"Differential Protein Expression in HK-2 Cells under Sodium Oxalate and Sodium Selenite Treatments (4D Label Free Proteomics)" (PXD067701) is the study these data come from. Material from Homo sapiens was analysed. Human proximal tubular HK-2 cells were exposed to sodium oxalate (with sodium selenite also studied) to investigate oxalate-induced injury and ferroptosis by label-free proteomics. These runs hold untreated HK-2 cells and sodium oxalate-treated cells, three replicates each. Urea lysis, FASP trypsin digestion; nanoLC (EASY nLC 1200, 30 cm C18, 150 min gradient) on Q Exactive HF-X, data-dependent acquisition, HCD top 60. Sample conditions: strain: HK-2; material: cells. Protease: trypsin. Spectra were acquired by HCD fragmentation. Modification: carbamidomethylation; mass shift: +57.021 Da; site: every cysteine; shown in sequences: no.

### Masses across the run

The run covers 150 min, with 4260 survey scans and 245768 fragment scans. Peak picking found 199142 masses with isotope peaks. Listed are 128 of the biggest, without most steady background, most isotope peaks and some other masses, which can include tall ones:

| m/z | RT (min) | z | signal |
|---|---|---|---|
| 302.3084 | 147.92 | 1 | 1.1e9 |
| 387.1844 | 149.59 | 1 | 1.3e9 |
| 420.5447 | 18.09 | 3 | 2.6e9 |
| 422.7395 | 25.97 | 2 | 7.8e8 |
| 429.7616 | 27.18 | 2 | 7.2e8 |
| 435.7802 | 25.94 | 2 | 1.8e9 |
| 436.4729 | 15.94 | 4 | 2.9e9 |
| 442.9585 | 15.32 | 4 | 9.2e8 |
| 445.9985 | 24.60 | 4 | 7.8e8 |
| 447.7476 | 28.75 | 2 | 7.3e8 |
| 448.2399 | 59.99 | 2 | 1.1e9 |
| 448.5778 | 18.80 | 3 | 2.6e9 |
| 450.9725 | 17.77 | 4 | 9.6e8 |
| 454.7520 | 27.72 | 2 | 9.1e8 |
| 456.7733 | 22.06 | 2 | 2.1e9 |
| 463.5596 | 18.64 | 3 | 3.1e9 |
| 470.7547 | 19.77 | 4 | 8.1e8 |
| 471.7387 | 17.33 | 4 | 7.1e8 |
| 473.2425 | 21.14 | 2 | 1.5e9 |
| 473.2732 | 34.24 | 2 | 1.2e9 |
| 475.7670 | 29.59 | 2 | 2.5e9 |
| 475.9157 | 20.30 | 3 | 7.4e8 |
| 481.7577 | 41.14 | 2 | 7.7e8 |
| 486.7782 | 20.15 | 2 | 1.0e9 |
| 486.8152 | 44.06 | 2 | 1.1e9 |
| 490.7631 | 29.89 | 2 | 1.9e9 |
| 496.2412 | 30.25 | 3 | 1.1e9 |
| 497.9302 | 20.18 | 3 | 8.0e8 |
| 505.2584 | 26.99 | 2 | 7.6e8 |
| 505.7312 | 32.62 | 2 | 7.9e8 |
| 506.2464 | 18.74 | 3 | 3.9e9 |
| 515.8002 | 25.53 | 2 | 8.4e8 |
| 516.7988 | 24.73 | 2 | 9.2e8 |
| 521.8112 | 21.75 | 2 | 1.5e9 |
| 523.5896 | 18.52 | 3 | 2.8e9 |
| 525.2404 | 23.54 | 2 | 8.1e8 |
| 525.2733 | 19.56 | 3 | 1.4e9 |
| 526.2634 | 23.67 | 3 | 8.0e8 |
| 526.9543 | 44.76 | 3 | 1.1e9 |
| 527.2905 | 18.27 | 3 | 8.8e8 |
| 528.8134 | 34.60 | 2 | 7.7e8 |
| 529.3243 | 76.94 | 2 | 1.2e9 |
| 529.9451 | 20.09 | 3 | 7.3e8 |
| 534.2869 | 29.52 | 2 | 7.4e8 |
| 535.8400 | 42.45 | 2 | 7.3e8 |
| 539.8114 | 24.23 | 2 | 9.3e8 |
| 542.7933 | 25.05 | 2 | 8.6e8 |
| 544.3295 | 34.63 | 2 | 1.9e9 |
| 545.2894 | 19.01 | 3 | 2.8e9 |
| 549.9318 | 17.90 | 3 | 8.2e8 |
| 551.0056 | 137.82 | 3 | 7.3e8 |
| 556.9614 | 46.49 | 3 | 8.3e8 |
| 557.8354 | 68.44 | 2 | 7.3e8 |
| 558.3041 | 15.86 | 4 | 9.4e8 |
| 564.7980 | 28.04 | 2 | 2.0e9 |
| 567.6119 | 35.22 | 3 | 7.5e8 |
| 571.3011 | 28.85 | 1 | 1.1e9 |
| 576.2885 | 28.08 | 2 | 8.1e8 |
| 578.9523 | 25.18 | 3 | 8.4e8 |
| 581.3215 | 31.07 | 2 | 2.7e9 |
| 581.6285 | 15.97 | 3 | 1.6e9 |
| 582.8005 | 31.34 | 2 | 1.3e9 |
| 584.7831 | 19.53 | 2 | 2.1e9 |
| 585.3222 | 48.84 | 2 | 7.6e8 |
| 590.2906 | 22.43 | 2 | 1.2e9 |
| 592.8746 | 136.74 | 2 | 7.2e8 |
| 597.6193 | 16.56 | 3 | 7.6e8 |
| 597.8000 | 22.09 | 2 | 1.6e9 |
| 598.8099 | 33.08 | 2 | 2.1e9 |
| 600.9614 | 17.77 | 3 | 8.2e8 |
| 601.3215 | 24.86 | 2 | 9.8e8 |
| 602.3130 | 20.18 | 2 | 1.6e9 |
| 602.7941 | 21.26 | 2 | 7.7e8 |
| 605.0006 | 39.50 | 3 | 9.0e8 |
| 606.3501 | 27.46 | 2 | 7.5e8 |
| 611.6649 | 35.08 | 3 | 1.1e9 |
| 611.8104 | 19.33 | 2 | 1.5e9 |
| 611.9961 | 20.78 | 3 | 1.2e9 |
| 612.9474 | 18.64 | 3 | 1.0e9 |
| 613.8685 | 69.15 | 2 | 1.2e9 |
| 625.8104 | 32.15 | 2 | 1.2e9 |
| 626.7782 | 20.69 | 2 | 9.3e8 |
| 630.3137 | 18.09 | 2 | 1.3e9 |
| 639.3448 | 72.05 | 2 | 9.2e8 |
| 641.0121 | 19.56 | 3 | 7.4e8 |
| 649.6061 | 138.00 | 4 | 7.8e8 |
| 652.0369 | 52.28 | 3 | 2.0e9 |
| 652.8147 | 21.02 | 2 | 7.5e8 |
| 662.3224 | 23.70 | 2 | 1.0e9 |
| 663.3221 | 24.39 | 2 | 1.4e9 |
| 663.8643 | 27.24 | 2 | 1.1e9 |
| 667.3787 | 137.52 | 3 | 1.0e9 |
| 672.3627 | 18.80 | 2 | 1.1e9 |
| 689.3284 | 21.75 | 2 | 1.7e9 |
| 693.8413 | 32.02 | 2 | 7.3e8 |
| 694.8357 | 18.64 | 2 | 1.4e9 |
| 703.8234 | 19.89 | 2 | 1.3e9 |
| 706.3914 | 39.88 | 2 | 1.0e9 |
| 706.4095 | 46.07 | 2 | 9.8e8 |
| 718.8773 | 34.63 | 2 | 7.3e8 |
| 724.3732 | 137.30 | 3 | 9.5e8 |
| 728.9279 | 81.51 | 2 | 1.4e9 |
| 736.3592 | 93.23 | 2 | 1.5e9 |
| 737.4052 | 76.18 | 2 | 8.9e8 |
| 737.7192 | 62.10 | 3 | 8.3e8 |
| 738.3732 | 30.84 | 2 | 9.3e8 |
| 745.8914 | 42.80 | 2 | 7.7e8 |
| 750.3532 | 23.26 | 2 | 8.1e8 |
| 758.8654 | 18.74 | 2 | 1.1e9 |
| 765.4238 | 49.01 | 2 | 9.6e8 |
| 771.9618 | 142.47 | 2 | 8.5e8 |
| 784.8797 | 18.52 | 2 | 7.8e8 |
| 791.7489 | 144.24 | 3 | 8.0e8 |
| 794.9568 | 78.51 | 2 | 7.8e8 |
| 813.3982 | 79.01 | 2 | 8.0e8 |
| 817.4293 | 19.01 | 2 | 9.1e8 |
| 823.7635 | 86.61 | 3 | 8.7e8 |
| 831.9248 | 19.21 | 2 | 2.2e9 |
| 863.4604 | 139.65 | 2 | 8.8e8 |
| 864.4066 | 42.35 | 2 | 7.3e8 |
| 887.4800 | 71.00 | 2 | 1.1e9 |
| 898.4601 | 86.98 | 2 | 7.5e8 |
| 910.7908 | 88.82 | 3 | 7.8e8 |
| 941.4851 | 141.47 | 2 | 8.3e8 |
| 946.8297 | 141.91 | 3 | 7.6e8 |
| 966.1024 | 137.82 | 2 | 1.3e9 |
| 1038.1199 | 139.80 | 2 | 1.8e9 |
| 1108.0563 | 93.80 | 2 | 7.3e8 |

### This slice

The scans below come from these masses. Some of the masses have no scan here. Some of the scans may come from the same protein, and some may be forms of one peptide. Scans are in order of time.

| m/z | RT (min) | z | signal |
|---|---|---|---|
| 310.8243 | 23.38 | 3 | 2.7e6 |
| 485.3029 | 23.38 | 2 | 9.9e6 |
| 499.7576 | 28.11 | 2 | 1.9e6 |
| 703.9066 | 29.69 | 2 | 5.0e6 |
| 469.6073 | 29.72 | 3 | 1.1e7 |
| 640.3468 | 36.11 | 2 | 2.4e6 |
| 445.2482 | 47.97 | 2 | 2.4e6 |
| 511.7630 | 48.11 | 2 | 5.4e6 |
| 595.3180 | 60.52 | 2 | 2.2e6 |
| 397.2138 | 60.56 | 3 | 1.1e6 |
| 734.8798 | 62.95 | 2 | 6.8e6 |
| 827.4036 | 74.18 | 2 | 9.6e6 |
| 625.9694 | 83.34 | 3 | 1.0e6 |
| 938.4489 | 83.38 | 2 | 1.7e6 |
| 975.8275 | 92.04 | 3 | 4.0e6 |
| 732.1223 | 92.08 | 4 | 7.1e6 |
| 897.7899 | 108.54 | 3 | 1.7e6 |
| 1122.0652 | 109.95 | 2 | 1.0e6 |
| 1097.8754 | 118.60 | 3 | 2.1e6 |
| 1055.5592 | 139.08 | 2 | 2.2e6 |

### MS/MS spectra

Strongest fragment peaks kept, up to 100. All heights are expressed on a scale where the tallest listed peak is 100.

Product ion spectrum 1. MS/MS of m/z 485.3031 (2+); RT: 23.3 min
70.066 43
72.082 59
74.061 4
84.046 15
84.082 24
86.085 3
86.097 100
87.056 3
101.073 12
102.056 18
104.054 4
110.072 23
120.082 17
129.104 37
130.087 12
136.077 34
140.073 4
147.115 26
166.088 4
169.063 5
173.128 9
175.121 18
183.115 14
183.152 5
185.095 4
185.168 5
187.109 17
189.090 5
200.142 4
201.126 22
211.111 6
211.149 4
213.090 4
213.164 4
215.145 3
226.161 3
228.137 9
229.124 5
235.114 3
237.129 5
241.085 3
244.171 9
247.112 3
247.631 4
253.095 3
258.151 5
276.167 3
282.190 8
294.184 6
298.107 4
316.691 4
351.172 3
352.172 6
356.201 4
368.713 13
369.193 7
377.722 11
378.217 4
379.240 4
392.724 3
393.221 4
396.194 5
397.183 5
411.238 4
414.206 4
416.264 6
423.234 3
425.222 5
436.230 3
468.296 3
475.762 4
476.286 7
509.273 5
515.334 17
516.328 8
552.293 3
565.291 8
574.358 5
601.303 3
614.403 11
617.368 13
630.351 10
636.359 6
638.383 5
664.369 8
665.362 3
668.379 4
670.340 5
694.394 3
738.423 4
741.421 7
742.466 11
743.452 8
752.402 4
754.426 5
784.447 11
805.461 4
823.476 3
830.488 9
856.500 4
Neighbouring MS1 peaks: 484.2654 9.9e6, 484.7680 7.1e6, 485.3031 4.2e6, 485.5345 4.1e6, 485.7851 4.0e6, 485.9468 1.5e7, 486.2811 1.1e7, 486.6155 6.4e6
Fragment assignments:
* 175.121 = y1+ +R
* 416.264 = y3+ +QL
* 515.334 = y4+ +V
* 614.403 = y5+ +V
* 742.466 = y6+ +Q
* 856.500 = y7+ +N
* 228.137 = b2+ +IN
* 356.201 = b3+ +Q
* 211.111 = b2-NH3+
* 664.369 = b6-H2O+
* 665.362 = b6-NH3+
* 200.142 = a2+
* 476.286 = precursor-H2O++
* 72.082 = Imm-V
* 84.046 = Imm-Q-NH3
* 86.097 = Imm-L/I
* 87.056 = Imm-N
* 101.073 = Imm-Q
Proposed sequence: INQVVQLR 85%
From: DNA-directed RNA polymerase II subunit RPB1 (POLR2A, P24928)

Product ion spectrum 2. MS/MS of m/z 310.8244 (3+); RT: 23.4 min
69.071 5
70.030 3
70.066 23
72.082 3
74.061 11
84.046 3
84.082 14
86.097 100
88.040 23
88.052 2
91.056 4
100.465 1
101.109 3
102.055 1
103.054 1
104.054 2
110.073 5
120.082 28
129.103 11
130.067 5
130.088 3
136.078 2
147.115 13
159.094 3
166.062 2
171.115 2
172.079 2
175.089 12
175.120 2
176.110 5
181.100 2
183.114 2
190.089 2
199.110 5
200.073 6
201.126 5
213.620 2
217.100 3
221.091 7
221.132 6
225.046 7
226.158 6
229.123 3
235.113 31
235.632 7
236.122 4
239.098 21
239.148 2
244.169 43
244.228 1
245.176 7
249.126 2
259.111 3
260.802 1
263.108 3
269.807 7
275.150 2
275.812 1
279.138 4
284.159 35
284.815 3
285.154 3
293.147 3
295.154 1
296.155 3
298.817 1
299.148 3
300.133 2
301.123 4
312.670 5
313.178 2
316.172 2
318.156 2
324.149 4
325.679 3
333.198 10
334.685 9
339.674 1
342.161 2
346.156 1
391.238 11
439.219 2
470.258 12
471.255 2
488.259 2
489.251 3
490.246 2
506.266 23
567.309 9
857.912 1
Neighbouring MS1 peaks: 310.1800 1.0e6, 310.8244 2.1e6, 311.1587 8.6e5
Fragment assignments:
* 147.115 = y1+ +K
* 74.061 = y1++
* 333.198 = y2+ +W
* 470.258 = y3+ +H
* 235.632 = y3++
* 567.309 = y4+ +P
* 284.159 = y4++
* 334.685 = y5++ +T
* 263.108 = b2+ +DF
* 129.103 = y1-H2O+
* 130.088 = y1-NH3+
* 316.172 = y2-NH3+
* 325.679 = y5-H2O++
* 88.040 = a1+
* 235.113 = a2+
* 70.066 = Imm-P
* 84.082 = Imm-K-NH3
* 101.109 = Imm-K
* 110.073 = Imm-H
* 120.082 = Imm-F
* 159.094 = Imm-W
Proposed sequence: DFTPHWK 98%
From: Transcriptional repressor p66-beta (GATAD2B, Q8WXI9)

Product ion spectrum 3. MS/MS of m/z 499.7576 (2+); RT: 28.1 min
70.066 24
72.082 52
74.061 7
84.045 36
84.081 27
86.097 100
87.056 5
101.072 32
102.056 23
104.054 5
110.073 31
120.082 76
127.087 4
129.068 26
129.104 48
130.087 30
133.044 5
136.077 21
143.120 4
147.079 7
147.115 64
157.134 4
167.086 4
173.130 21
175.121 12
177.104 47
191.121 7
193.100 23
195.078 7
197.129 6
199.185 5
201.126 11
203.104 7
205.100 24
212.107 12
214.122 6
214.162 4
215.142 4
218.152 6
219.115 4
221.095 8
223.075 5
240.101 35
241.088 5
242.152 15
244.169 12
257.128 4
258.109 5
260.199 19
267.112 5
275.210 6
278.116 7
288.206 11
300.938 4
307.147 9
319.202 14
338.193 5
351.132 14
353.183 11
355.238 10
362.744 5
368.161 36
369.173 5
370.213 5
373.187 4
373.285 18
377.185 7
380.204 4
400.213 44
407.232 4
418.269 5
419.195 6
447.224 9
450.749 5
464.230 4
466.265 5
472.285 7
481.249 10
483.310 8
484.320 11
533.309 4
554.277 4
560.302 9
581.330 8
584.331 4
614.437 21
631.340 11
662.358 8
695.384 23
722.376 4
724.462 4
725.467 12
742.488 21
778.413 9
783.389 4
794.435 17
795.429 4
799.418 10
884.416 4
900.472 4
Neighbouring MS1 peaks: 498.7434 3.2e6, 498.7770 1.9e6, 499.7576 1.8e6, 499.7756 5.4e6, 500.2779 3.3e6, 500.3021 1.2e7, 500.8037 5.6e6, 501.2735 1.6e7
Fragment assignments:
* 147.115 = y1+ +K
* 447.224 = y4+ +GNE
* 560.302 = y5+ +L
* 631.340 = y6+ +A
* 778.413 = y7+ +F
* 221.095 = b2+ +GY
* 368.161 = b3+ +F
* 129.104 = y1-H2O+
* 130.087 = y1-NH3+
* 193.100 = a2+
* 242.152 = internal ALG
* 84.045 = Imm-E-H2O
* 84.081 = Imm-K-NH3
* 86.097 = Imm-L/I
* 87.056 = Imm-N
* 102.056 = Imm-E
* 120.082 = Imm-F
* 136.077 = Imm-Y
Proposed sequence: GYFALGNEK 95%
From: U3 small nucleolar RNA-associated protein 18 homolog (UTP18, Q9Y5J1)

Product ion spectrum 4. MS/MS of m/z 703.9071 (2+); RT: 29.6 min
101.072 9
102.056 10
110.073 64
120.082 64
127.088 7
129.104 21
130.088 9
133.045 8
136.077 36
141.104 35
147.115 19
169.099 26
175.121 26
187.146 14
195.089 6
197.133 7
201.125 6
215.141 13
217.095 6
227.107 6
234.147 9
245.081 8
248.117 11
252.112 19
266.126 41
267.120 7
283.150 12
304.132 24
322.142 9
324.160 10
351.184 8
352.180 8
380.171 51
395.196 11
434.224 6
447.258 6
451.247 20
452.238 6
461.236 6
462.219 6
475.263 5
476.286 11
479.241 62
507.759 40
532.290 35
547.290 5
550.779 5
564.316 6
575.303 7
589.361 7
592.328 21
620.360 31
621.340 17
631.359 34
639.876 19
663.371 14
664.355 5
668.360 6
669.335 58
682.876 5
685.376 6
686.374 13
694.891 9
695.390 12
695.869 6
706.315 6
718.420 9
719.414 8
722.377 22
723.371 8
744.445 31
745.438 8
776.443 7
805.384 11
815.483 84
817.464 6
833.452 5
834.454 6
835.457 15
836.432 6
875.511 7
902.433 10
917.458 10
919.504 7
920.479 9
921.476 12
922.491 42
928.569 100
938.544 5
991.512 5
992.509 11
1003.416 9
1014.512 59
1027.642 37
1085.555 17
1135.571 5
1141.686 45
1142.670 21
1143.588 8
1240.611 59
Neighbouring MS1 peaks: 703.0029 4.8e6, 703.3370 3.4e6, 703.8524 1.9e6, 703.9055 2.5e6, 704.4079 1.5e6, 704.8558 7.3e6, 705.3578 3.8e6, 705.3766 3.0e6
Fragment assignments:
* 175.121 = y1+ +R
* 475.263 = y5+
* 532.290 = y6+ +G
* 631.359 = y7+ +V
* 744.445 = y8+ +L
* 815.483 = y9+ +A
* 928.569 = y10+ +I
* 1027.642 = y11+ +V
* 1141.686 = y12+ +N
* 639.876 = y13++ +H
* 266.126 = b3+ +AGH
* 380.171 = b4+ +N
* 479.241 = b5+ +V
* 592.328 = b6+ +I
* 663.371 = b7+ +A
* 776.443 = b8+ +L
* 875.511 = b9+ +V
* 248.117 = b3-H2O+
* 461.236 = b5-H2O+
* 462.219 = b5-NH3+
* 575.303 = b6-NH3+
* 101.072 = a2+
* 451.247 = a5+
* 694.891 = precursor-H2O++
* 695.390 = precursor-NH3++
* 351.184 = internal HNV
* 110.073 = Imm-H
Proposed sequence: AGHNVIALVGGATAR 99%
From: Tyrosine--tRNA ligase, mitochondrial (YARS2, Q9Y2Z4)
Probable co-eluting peptide: CNEEHPAYLASDEITTVR [z=3] - y4+ 476.286, y6+ 718.420, y8+ 920.479, y9+ 991.512

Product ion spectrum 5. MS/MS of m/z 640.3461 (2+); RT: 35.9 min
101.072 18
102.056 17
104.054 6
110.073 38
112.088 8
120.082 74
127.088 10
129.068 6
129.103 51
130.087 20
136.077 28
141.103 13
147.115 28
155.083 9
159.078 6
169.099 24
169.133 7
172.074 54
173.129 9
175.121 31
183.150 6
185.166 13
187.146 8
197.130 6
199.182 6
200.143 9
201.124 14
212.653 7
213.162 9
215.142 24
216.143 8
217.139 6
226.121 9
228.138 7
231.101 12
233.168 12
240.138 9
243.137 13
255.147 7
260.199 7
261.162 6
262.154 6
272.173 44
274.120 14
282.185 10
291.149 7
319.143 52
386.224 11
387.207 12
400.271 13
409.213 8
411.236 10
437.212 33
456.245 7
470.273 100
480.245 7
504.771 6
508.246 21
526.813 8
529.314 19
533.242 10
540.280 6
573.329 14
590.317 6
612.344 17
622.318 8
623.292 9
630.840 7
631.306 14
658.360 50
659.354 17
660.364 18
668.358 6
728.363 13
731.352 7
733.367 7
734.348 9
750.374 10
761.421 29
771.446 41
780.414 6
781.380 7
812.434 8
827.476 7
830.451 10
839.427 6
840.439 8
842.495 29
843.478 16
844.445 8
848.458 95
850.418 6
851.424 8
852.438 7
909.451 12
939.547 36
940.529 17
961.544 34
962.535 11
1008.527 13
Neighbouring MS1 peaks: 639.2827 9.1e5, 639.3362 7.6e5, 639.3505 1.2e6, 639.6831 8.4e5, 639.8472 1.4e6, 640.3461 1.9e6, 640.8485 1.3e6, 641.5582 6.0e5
Fragment assignments:
* 175.121 = y1+ +R
* 272.173 = y2+ +P
* 660.364 = y6+
* 761.421 = y7+ +T
* 848.458 = y8+ +S
* 961.544 = y9+ +I
* 172.074 = b2+ +GN
* 319.143 = b3+ +F
* 1008.527 = b10+
* 255.147 = y2-NH3+
* 830.451 = y8-H2O+
* 291.149 = a3+
* 112.088 = Imm-R-NH3
* 120.082 = Imm-F
Proposed sequence: GNFISTSTSLPR 99%
From: U3 small nucleolar RNA-associated protein 18 homolog (UTP18, Q9Y5J1)

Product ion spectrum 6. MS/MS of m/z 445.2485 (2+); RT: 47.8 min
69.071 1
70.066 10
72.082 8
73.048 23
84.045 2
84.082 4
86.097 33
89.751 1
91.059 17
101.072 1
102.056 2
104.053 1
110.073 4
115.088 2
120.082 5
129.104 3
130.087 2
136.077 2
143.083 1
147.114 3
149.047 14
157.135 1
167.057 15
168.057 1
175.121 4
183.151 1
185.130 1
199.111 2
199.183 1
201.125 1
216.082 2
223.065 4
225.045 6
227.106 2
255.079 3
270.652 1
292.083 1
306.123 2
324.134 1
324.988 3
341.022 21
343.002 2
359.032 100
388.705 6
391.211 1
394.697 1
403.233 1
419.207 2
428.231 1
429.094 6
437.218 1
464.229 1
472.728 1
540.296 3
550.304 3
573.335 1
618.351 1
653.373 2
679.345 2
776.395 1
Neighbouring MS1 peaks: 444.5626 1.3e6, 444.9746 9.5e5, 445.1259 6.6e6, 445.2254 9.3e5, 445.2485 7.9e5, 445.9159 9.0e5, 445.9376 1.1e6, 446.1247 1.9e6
Fragment assignments:
* 175.121 = y1+ +R
* 437.218 = y3+ +FD
* 550.304 = y4+ +L
* 679.345 = y5+ +E
* 776.395 = y6+ +P
* 388.705 = y6++
* 419.207 = y3-H2O+
* 183.151 = a2+
* 70.066 = Imm-P
* 84.045 = Imm-E-H2O
* 86.097 = Imm-L/I
* 102.056 = Imm-E
* 120.082 = Imm-F
Proposed sequence: LPELFDR 80%
From: Tyrosine--tRNA ligase, mitochondrial (YARS2, Q9Y2Z4), if the peptide is right

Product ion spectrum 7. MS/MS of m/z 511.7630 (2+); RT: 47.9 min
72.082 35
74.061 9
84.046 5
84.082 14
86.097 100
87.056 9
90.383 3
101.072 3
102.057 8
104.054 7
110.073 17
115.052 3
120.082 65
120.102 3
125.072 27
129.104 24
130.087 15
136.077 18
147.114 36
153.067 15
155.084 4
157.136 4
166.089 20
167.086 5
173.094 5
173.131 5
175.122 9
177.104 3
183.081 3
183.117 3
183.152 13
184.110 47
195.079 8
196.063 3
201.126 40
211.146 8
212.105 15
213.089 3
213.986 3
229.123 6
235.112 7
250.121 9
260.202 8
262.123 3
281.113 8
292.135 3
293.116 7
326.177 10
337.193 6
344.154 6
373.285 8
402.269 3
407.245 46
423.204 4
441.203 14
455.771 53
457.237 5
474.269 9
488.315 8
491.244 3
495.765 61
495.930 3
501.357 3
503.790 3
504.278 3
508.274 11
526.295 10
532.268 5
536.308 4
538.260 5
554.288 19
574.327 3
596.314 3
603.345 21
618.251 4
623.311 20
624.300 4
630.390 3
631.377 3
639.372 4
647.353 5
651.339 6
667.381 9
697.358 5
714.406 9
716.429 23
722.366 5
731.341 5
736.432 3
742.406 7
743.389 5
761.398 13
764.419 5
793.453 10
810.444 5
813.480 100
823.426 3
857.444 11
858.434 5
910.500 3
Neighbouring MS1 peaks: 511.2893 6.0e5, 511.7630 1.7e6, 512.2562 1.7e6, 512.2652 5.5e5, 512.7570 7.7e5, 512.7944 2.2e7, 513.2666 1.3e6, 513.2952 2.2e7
Fragment assignments:
* 166.089 = y1+ +F
* 281.113 = y2+ +D
* 491.244 = y4+ +PL
* 647.353 = y5+ +R
* 761.398 = y6+ +N
* 115.052 = b2+ +GG
* 262.123 = b3+ +F
* 532.268 = b5+ +NR
* 742.406 = b7+ +PL
* 857.444 = b8+ +D
* 743.389 = y6-H2O+
* 87.056 = a2+
* 326.177 = internal PLD
* 86.097 = Imm-L/I
* 120.082 = Imm-F
Proposed sequence: GGFNRPLDF 60%
From: U4/U6.U5 small nuclear ribonucleoprotein 27 kDa protein (SNRNP27, Q8WVK2), if the peptide is right

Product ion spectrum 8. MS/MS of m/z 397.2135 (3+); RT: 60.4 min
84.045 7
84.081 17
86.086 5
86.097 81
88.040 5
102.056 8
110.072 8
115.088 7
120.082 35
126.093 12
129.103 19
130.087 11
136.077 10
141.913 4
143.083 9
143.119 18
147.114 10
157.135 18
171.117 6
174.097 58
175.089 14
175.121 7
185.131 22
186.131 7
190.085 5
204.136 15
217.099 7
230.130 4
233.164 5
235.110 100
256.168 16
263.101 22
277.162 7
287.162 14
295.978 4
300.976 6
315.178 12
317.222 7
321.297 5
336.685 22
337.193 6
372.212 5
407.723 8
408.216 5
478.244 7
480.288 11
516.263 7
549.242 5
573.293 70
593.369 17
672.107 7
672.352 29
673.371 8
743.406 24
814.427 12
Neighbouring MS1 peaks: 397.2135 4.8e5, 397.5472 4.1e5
Fragment assignments:
* 175.121 = y1+ +R
* 230.130 = y3++ +HF
* 516.263 = y4+ +G
* 573.293 = y5+ +G
* 672.352 = y6+ +V
* 336.685 = y6++
* 743.406 = y7+ +A
* 814.427 = y8+ +A
* 407.723 = y8++
* 263.101 = b2+ +DF
* 88.040 = a1+
* 235.110 = a2+
* 115.088 = internal AA-CO
* 143.083 = internal AA
* 157.135 = internal LA-CO
* 185.131 = internal LA
* 256.168 = internal LAA
* 86.097 = Imm-L/I
* 110.072 = Imm-H
* 120.082 = Imm-F
Proposed sequence: DFLAAVGGHFR 99%
From: Tyrosine--tRNA ligase, mitochondrial (YARS2, Q9Y2Z4)

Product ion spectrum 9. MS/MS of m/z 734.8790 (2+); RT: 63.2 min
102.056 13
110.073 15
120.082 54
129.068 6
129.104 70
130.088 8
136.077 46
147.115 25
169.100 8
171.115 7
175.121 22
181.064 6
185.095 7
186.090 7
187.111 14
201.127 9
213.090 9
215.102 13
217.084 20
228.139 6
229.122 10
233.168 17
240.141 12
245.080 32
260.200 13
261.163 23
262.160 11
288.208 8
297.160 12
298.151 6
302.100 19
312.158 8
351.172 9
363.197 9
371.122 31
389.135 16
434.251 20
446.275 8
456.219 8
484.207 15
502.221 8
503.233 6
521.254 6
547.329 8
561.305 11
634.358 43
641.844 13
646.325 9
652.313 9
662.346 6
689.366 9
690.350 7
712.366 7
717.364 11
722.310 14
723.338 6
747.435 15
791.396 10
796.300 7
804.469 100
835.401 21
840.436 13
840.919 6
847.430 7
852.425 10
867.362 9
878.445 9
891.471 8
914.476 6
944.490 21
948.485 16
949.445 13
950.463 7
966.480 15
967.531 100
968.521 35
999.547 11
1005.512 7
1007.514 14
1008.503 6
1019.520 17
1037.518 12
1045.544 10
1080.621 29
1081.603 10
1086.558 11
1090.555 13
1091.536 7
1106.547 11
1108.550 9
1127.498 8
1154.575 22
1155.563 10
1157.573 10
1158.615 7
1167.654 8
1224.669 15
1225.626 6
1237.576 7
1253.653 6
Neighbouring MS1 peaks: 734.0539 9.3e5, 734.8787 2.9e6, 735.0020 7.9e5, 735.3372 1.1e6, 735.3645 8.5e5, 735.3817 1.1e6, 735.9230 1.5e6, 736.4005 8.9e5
Fragment assignments:
* 175.121 = y1+ +R
* 363.197 = y3+ +TS
* 547.329 = y5+ +IA
* 634.358 = y6+ +S
* 747.435 = y7+ +L
* 804.469 = y8+ +G
* 967.531 = y9+ +Y
* 1080.621 = y10+ +L
* 1167.654 = y11+ +S
* 1224.669 = y12+ +G
* 245.080 = b2+ +DE
* 302.100 = b3+ +G
* 389.135 = b4+ +S
* 502.221 = b5+ +L
* 722.310 = b7+ +YG
* 835.401 = b8+ +L
* 1106.547 = b11+ +SIA
* 371.122 = b4-H2O+
* 484.207 = b5-H2O+
* 217.084 = a2+
* 102.056 = Imm-E
* 136.077 = Imm-Y
Proposed sequence: DEGSLYGLSIATSR 99%
From: U3 small nucleolar RNA-associated protein 18 homolog (UTP18, Q9Y5J1)

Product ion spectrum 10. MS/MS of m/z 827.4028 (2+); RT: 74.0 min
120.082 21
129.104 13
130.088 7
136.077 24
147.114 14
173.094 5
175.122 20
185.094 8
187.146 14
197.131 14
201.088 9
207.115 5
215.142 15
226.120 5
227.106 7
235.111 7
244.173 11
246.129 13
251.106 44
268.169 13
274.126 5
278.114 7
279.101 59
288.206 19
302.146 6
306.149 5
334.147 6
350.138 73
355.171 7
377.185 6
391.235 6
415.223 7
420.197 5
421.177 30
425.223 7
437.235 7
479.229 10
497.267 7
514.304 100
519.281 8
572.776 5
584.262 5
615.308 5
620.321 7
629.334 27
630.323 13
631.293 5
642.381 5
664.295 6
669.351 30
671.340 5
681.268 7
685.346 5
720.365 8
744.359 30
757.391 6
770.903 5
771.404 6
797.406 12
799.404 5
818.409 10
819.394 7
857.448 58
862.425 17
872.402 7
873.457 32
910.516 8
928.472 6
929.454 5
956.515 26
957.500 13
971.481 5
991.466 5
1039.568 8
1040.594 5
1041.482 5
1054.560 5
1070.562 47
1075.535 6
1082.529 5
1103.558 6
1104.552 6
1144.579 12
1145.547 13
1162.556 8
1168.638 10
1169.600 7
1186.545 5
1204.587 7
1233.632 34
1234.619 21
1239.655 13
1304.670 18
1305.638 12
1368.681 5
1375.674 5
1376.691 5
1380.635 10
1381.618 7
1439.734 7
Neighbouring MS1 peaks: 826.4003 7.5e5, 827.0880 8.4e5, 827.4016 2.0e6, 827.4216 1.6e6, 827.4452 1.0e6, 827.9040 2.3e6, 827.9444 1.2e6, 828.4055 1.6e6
Fragment assignments:
* 175.122 = y1+ +R
* 288.206 = y2+ +L
* 514.304 = y4+ +PE
* 629.334 = y5+ +D
* 744.359 = y6+ +D
* 857.448 = y7+ +L
* 956.515 = y8+ +V
* 1070.562 = y9+ +N
* 1233.632 = y10+ +Y
* 1304.670 = y11+ +A
* 279.101 = b2+ +DY
* 350.138 = b3+ +A
* 421.177 = b4+ +A
* 251.106 = a2+
* 207.115 = internal YA-CO
* 227.106 = internal PE
* 235.111 = internal YA
* 306.149 = internal YAA
* 377.185 = internal YNV
* 136.077 = Imm-Y
Proposed sequence: DYAAYNVLDDPELR 99%
From: Glutaredoxin-related protein 5, mitochondrial (GLRX5, Q86SX6)
Probable co-eluting peptide: LTAEAEELKPFFMK [z=2] - y1+ 147.114, b2+ 215.142, b4+ 415.223, y3+ 425.223, b6+ 615.308, y5+ 669.351, y10+ 1239.655, y12+ 1439.734

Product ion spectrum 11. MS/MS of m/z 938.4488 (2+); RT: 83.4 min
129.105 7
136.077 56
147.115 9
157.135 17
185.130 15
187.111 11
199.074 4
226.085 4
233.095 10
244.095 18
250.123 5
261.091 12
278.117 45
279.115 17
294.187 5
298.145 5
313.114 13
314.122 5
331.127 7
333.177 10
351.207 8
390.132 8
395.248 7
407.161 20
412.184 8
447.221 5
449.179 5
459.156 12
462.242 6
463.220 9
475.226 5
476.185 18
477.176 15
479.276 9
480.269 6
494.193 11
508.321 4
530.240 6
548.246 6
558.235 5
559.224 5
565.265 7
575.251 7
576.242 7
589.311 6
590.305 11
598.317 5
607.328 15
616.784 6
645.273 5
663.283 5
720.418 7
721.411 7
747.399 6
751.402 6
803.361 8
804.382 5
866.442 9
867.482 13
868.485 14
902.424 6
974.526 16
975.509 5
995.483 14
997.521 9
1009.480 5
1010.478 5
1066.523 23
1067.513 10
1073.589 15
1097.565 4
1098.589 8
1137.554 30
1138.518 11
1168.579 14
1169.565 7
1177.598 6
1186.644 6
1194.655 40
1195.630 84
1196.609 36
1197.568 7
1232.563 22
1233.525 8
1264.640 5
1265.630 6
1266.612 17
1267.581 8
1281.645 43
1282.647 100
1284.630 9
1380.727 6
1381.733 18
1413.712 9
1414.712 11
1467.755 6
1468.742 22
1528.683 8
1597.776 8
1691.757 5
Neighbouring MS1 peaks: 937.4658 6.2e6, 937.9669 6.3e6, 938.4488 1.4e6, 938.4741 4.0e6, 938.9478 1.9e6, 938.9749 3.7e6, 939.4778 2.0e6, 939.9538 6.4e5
Fragment assignments:
* 147.115 = y1+ +K
* 294.187 = y2+ +F
* 508.321 = y4+ +LT
* 751.402 = y6+ +NE
* 866.442 = y7+ +D
* 995.483 = y8+ +E
* 1066.523 = y9+ +A
* 1137.554 = y10+ +A
* 1266.612 = y11+ +E
* 1528.683 = y13+ +DF
* 1691.757 = y14+ +Y
* 185.130 = b2+ +AI
* 463.220 = b4+ +YD
* 1010.478 = b9+
* 129.105 = y1-H2O+
* 157.135 = a2+
* 136.077 = Imm-Y
Proposed sequence: AIYDFEAAEDNELTFK 99%
From: Signal transducing adapter molecule 1 (STAM, Q92783)

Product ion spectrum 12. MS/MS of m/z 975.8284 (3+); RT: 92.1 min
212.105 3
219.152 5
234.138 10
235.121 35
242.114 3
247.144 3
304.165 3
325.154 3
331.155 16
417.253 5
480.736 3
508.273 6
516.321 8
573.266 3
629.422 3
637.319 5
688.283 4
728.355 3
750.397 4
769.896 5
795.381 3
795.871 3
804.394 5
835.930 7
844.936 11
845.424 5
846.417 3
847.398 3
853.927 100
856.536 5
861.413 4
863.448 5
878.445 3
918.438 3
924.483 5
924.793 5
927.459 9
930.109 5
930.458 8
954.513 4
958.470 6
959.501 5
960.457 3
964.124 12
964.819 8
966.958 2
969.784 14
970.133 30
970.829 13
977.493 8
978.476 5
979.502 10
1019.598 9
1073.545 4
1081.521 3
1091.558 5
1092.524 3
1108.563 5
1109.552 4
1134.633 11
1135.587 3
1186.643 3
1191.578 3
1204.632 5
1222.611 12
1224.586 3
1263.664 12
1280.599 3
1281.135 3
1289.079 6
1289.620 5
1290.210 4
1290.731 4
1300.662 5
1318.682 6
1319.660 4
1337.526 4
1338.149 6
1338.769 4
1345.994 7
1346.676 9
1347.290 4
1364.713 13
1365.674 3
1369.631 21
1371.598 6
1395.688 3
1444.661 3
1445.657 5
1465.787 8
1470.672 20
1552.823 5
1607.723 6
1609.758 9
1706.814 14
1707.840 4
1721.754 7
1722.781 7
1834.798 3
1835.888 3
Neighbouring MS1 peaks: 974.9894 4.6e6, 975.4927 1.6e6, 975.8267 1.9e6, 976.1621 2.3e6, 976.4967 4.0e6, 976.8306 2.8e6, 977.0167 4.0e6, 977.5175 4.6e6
Fragment assignments:
* 508.273 = y3+ +WFR
* 637.319 = y4+ +E
* 750.397 = y5+ +I
* 878.445 = y6+ +Q
* 979.502 = y7+ +T
* 1108.563 = y8+ +E
* 1222.611 = y9+ +N
* 1369.631 = y10+ +F
* 804.394 = y12++ +HT
* 861.413 = y13++ +N
* 235.121 = b2+ +HP
* 978.476 = b9+
* 1091.558 = b10+ +L
* 1204.632 = b11+ +L
* 1318.682 = b12+ +N
* 795.381 = y12-H2O++
* 795.871 = y12-NH3++
* 331.155 = b3-H2O+
* 960.457 = b9-H2O+
* 480.736 = b9-H2O++
* 1073.545 = b10-H2O+
* 1186.643 = b11-H2O+
* 1300.662 = b12-H2O+
* 769.896 = b14-H2O++
* 970.133 = precursor-NH3+++
Proposed sequence: HPNGTQETILLNHTFNETQIEWFR 99%
From: Aconitate hydratase, mitochondrial (ACO2, Q99798)

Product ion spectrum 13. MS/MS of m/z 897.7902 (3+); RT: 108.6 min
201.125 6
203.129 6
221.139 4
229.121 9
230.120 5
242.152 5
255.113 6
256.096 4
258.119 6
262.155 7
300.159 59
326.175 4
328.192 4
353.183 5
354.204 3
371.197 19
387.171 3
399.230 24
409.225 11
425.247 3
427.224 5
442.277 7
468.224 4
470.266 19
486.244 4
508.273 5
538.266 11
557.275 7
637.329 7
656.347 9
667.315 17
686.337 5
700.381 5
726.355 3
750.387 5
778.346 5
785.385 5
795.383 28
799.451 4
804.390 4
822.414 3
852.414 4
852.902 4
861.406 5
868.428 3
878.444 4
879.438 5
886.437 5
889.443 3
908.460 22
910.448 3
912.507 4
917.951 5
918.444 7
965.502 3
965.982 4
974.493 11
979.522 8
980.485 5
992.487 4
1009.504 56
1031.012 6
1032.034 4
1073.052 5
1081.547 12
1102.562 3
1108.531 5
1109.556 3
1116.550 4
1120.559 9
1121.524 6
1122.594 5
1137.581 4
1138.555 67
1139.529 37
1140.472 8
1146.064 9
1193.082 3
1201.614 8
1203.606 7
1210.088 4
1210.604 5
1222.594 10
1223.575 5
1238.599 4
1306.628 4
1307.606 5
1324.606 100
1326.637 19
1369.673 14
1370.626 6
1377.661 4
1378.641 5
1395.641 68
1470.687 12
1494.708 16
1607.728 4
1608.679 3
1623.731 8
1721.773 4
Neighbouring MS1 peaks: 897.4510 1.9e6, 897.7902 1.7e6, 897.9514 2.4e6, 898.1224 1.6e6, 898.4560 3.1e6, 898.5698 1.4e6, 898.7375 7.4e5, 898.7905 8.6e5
Relative to scan 12, this peptide measures about 234.11 Da lighter. The peaks in common include scan 12's y3+, y5+, y6+, y9+, y12++ and y13++.
Fragment assignments:
* 508.273 = y3+ +WFR
* 750.387 = y5+ +IE
* 878.444 = y6+ +Q
* 1108.531 = y8+ +ET
* 1222.594 = y9+ +N
* 1369.673 = y10+ +F
* 1470.687 = y11+ +T
* 1607.728 = y12+ +H
* 804.390 = y12++
* 1721.773 = y13+ +N
* 861.406 = y13++
* 917.951 = y14++ +L
* 974.493 = y15++ +L
* 1031.012 = y16++ +I
* 1081.547 = y17++ +T
* 1146.064 = y18++ +E
* 1210.088 = y19++ +Q
* 795.383 = y12-H2O++
* 852.414 = y13-H2O++
* 852.902 = y13-NH3++
* 965.502 = y15-H2O++
* 965.982 = y15-NH3++
* 1073.052 = y17-NH3++
* 1137.581 = y18-NH3++
* 1201.614 = y19-NH3++
* 255.113 = b3-H2O+
* 256.096 = b3-NH3+
* 726.355 = b7-H2O+
* 1203.606 = b11-H2O+
Proposed sequence: NGTQETILLNHTFNETQIEWFR 99%
From: Aconitate hydratase, mitochondrial (ACO2, Q99798)

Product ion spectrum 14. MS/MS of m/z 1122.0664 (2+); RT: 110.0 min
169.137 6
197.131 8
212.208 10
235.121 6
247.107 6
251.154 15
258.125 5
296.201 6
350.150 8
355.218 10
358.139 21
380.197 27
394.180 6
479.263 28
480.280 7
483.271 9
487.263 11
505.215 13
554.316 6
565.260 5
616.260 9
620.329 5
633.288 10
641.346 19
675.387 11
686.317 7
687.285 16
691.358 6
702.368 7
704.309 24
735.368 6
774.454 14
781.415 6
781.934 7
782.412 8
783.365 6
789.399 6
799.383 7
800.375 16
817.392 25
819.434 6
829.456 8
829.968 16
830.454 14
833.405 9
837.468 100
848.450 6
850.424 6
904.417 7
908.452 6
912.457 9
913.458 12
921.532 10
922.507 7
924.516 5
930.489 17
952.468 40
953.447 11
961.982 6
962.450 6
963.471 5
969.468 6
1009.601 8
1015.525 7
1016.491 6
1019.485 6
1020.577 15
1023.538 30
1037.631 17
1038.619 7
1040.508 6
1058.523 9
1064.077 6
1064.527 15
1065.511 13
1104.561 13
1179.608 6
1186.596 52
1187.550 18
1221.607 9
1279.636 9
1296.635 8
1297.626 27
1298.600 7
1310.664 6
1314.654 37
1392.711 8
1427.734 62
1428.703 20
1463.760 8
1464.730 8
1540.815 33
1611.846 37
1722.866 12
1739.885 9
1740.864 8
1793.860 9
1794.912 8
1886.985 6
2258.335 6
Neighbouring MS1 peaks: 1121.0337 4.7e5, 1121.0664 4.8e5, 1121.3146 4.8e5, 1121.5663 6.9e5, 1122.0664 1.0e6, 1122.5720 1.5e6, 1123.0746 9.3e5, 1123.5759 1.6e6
Fragment assignments:
* 1065.511 = y10+
* 1279.636 = y12+ +TL
* 1392.711 = y13+ +L
* 1463.760 = y14+ +A
* 1722.866 = y16+ +MQ
* 1793.860 = y17+ +A
* 1015.525 = y19++ +HV
* 350.150 = b3+ +DPH
* 963.471 = b9+
* 1064.527 = b10+ +T
* 633.288 = b6-H2O+
Proposed sequence: DPHVAMQALTLLGACVSNCGK selected as M+1 40%
From: Signal transducing adapter molecule 1 (STAM, Q92783), if the peptide is right

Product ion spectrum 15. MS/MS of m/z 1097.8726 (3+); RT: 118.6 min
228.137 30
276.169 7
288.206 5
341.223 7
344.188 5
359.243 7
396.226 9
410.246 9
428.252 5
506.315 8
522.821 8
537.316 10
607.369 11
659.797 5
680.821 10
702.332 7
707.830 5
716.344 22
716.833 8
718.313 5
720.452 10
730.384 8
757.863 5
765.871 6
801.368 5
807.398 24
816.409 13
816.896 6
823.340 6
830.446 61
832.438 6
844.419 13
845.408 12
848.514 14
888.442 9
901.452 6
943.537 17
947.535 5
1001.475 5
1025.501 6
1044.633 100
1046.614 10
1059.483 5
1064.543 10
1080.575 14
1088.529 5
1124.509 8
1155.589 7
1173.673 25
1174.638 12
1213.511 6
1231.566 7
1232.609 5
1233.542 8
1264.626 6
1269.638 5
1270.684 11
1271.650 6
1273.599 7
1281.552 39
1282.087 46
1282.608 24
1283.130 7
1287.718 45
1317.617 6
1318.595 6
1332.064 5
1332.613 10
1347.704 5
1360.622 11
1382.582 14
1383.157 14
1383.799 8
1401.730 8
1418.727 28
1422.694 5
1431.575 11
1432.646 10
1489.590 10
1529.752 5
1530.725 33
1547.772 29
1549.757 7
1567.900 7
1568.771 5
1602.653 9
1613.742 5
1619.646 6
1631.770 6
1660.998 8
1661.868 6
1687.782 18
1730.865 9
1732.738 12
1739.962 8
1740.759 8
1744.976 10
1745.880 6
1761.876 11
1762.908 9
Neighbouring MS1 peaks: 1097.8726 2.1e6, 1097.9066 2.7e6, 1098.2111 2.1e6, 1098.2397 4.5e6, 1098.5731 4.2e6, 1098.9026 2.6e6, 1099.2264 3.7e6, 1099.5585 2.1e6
Fragment assignments:
* 276.169 = y2+ +TR
* 830.446 = y7+
* 943.537 = y8+ +L
* 1080.575 = y9+ +H
* 1568.771 = y13+
* 1059.483 = y18++
* 1233.542 = y21++ +YNA
* 1282.087 = y22++ +P
* 1332.613 = y23++ +T
* 1383.157 = y24++ +T
* 1432.646 = y25++ +V
* 228.137 = b2+ +LN
* 341.223 = b3+ +L
* 428.252 = b4+ +S
* 1174.638 = b11+
* 1231.566 = b22++
* 716.344 = y6-NH3+
* 1422.694 = y12-NH3+
* 410.246 = b4-H2O+
* 1271.650 = b12-H2O+
* 1418.727 = b13-H2O+
Proposed sequence: LNLSVTTPYNADFDGDEMN(deam)LHLPQSLETR 65%; LNLSVTTPYN(deam)ADFDGDEMNLHLPQSLETR 15%
These differ only in where the modification sits.
From: DNA-directed RNA polymerase II subunit RPB1 (POLR2A, P24928), if the peptide is right

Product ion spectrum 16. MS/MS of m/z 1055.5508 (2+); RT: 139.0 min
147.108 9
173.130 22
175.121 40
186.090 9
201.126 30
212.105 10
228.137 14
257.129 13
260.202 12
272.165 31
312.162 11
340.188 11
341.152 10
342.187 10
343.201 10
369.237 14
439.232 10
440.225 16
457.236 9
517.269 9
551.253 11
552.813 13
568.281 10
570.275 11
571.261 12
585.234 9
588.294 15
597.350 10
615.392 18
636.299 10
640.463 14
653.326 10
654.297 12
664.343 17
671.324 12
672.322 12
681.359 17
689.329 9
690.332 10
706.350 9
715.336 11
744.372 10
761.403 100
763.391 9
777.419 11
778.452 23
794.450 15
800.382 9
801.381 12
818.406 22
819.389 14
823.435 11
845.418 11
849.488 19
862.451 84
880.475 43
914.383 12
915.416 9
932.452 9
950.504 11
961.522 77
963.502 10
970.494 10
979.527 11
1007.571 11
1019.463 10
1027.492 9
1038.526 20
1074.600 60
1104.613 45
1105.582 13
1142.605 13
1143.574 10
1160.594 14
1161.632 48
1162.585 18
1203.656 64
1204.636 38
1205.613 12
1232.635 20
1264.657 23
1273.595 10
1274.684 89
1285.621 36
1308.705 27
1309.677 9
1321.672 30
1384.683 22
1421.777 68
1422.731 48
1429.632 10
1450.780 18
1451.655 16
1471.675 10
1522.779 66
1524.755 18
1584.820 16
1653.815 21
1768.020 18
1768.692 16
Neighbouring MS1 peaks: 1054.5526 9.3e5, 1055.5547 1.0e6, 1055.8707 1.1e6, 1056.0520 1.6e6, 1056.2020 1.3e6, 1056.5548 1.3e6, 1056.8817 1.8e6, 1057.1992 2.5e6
Fragment assignments:
* 175.121 = y1+ +R
* 517.269 = y4+ +NID
* 664.343 = y5+ +F
* 761.403 = y6+ +P
* 862.451 = y7+ +T
* 961.522 = y8+ +V
* 1074.600 = y9+ +I
* 1203.656 = y10+ +E
* 1274.684 = y11+ +A
* 1421.777 = y12+ +F
* 1522.779 = y13+ +T
* 1653.815 = y14+ +M
* 201.126 = b2+ +SI
* 272.165 = b3+ +A
* 343.201 = b4+ +A
* 457.236 = b5+ +N
* 588.294 = b6+ +M
* 689.329 = b7+ +T
* 744.372 = y6-NH3+
* 845.418 = y7-NH3+
* 818.406 = y14-H2O++
* 439.232 = b5-H2O+
* 440.225 = b5-NH3+
* 570.275 = b6-H2O+
* 571.261 = b6-NH3+
* 671.324 = b7-H2O+
* 819.389 = b8-NH3+
* 1019.463 = b10-NH3+
* 173.130 = a2+
* 186.090 = internal AN
* 228.137 = internal NI
* 257.129 = internal AAN
Proposed sequence: SIAANMTFAEIVTPFNIDR 99%
From: DNA-directed RNA polymerase II subunit RPB1 (POLR2A, P24928)

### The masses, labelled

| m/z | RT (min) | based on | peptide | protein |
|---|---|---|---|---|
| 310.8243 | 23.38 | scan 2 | DFTPHWK | GATAD2B |
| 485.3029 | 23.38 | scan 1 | INQVVQLR | POLR2A |
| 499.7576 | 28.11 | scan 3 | GYFALGNEK | UTP18 |
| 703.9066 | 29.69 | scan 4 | AGHNVIALVGGATAR | YARS2 |
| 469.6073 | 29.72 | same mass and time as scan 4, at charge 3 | AGHNVIALVGGATAR | YARS2 |
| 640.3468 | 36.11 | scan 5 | GNFISTSTSLPR | UTP18 |
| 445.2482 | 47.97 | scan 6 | LPELFDR (uncertain) | YARS2, if the peptide is right |
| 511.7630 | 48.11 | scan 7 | GGFNRPLDF (uncertain) | SNRNP27, if the peptide is right |
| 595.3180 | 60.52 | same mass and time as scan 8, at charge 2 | DFLAAVGGHFR | YARS2 |
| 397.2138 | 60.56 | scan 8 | DFLAAVGGHFR | YARS2 |
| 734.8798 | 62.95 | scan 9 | DEGSLYGLSIATSR | UTP18 |
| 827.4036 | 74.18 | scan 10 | DYAAYNVLDDPELR | GLRX5 |
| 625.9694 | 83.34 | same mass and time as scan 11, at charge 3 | AIYDFEAAEDNELTFK | STAM |
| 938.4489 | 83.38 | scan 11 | AIYDFEAAEDNELTFK | STAM |
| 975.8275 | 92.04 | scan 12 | HPNGTQETILLNHTFNETQIEWFR | ACO2 |
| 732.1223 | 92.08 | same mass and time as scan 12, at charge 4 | HPNGTQETILLNHTFNETQIEWFR | ACO2 |
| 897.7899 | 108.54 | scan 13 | NGTQETILLNHTFNETQIEWFR | ACO2 |
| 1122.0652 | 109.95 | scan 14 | DPHVAMQALTLLGACVSNCGK selected as M+1 (only a guess) | STAM, if the peptide is right |
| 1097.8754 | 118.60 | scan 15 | LNLSVTTPYNADFDGDEMN(deam)LHLPQSLETR (uncertain) | POLR2A, if the peptide is right |
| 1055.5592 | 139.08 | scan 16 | SIAANMTFAEIVTPFNIDR | POLR2A |

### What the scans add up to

- Scans 1 and 16: 2 peptides of DNA-directed RNA polymerase II subunit RPB1 (POLR2A, P24928). These scans cover residues 383-401 and 883-890 of its 1970 residues. Scan 15 may belong here too.
- Scans 3, 5 and 9: 3 peptides of U3 small nucleolar RNA-associated protein 18 homolog (UTP18, Q9Y5J1). These scans cover residues 222-233, 422-435 and 534-542 of its 556 residues.
- Scans 4 and 8: 2 peptides of Tyrosine--tRNA ligase, mitochondrial (YARS2, Q9Y2Z4). These scans cover residues 104-118 and 184-194 of its 477 residues. Scan 6 may belong here too.
- Scans 12 and 13: 2 peptides of Aconitate hydratase, mitochondrial (ACO2, Q99798). These scans cover residues 744-767 of its 780 residues.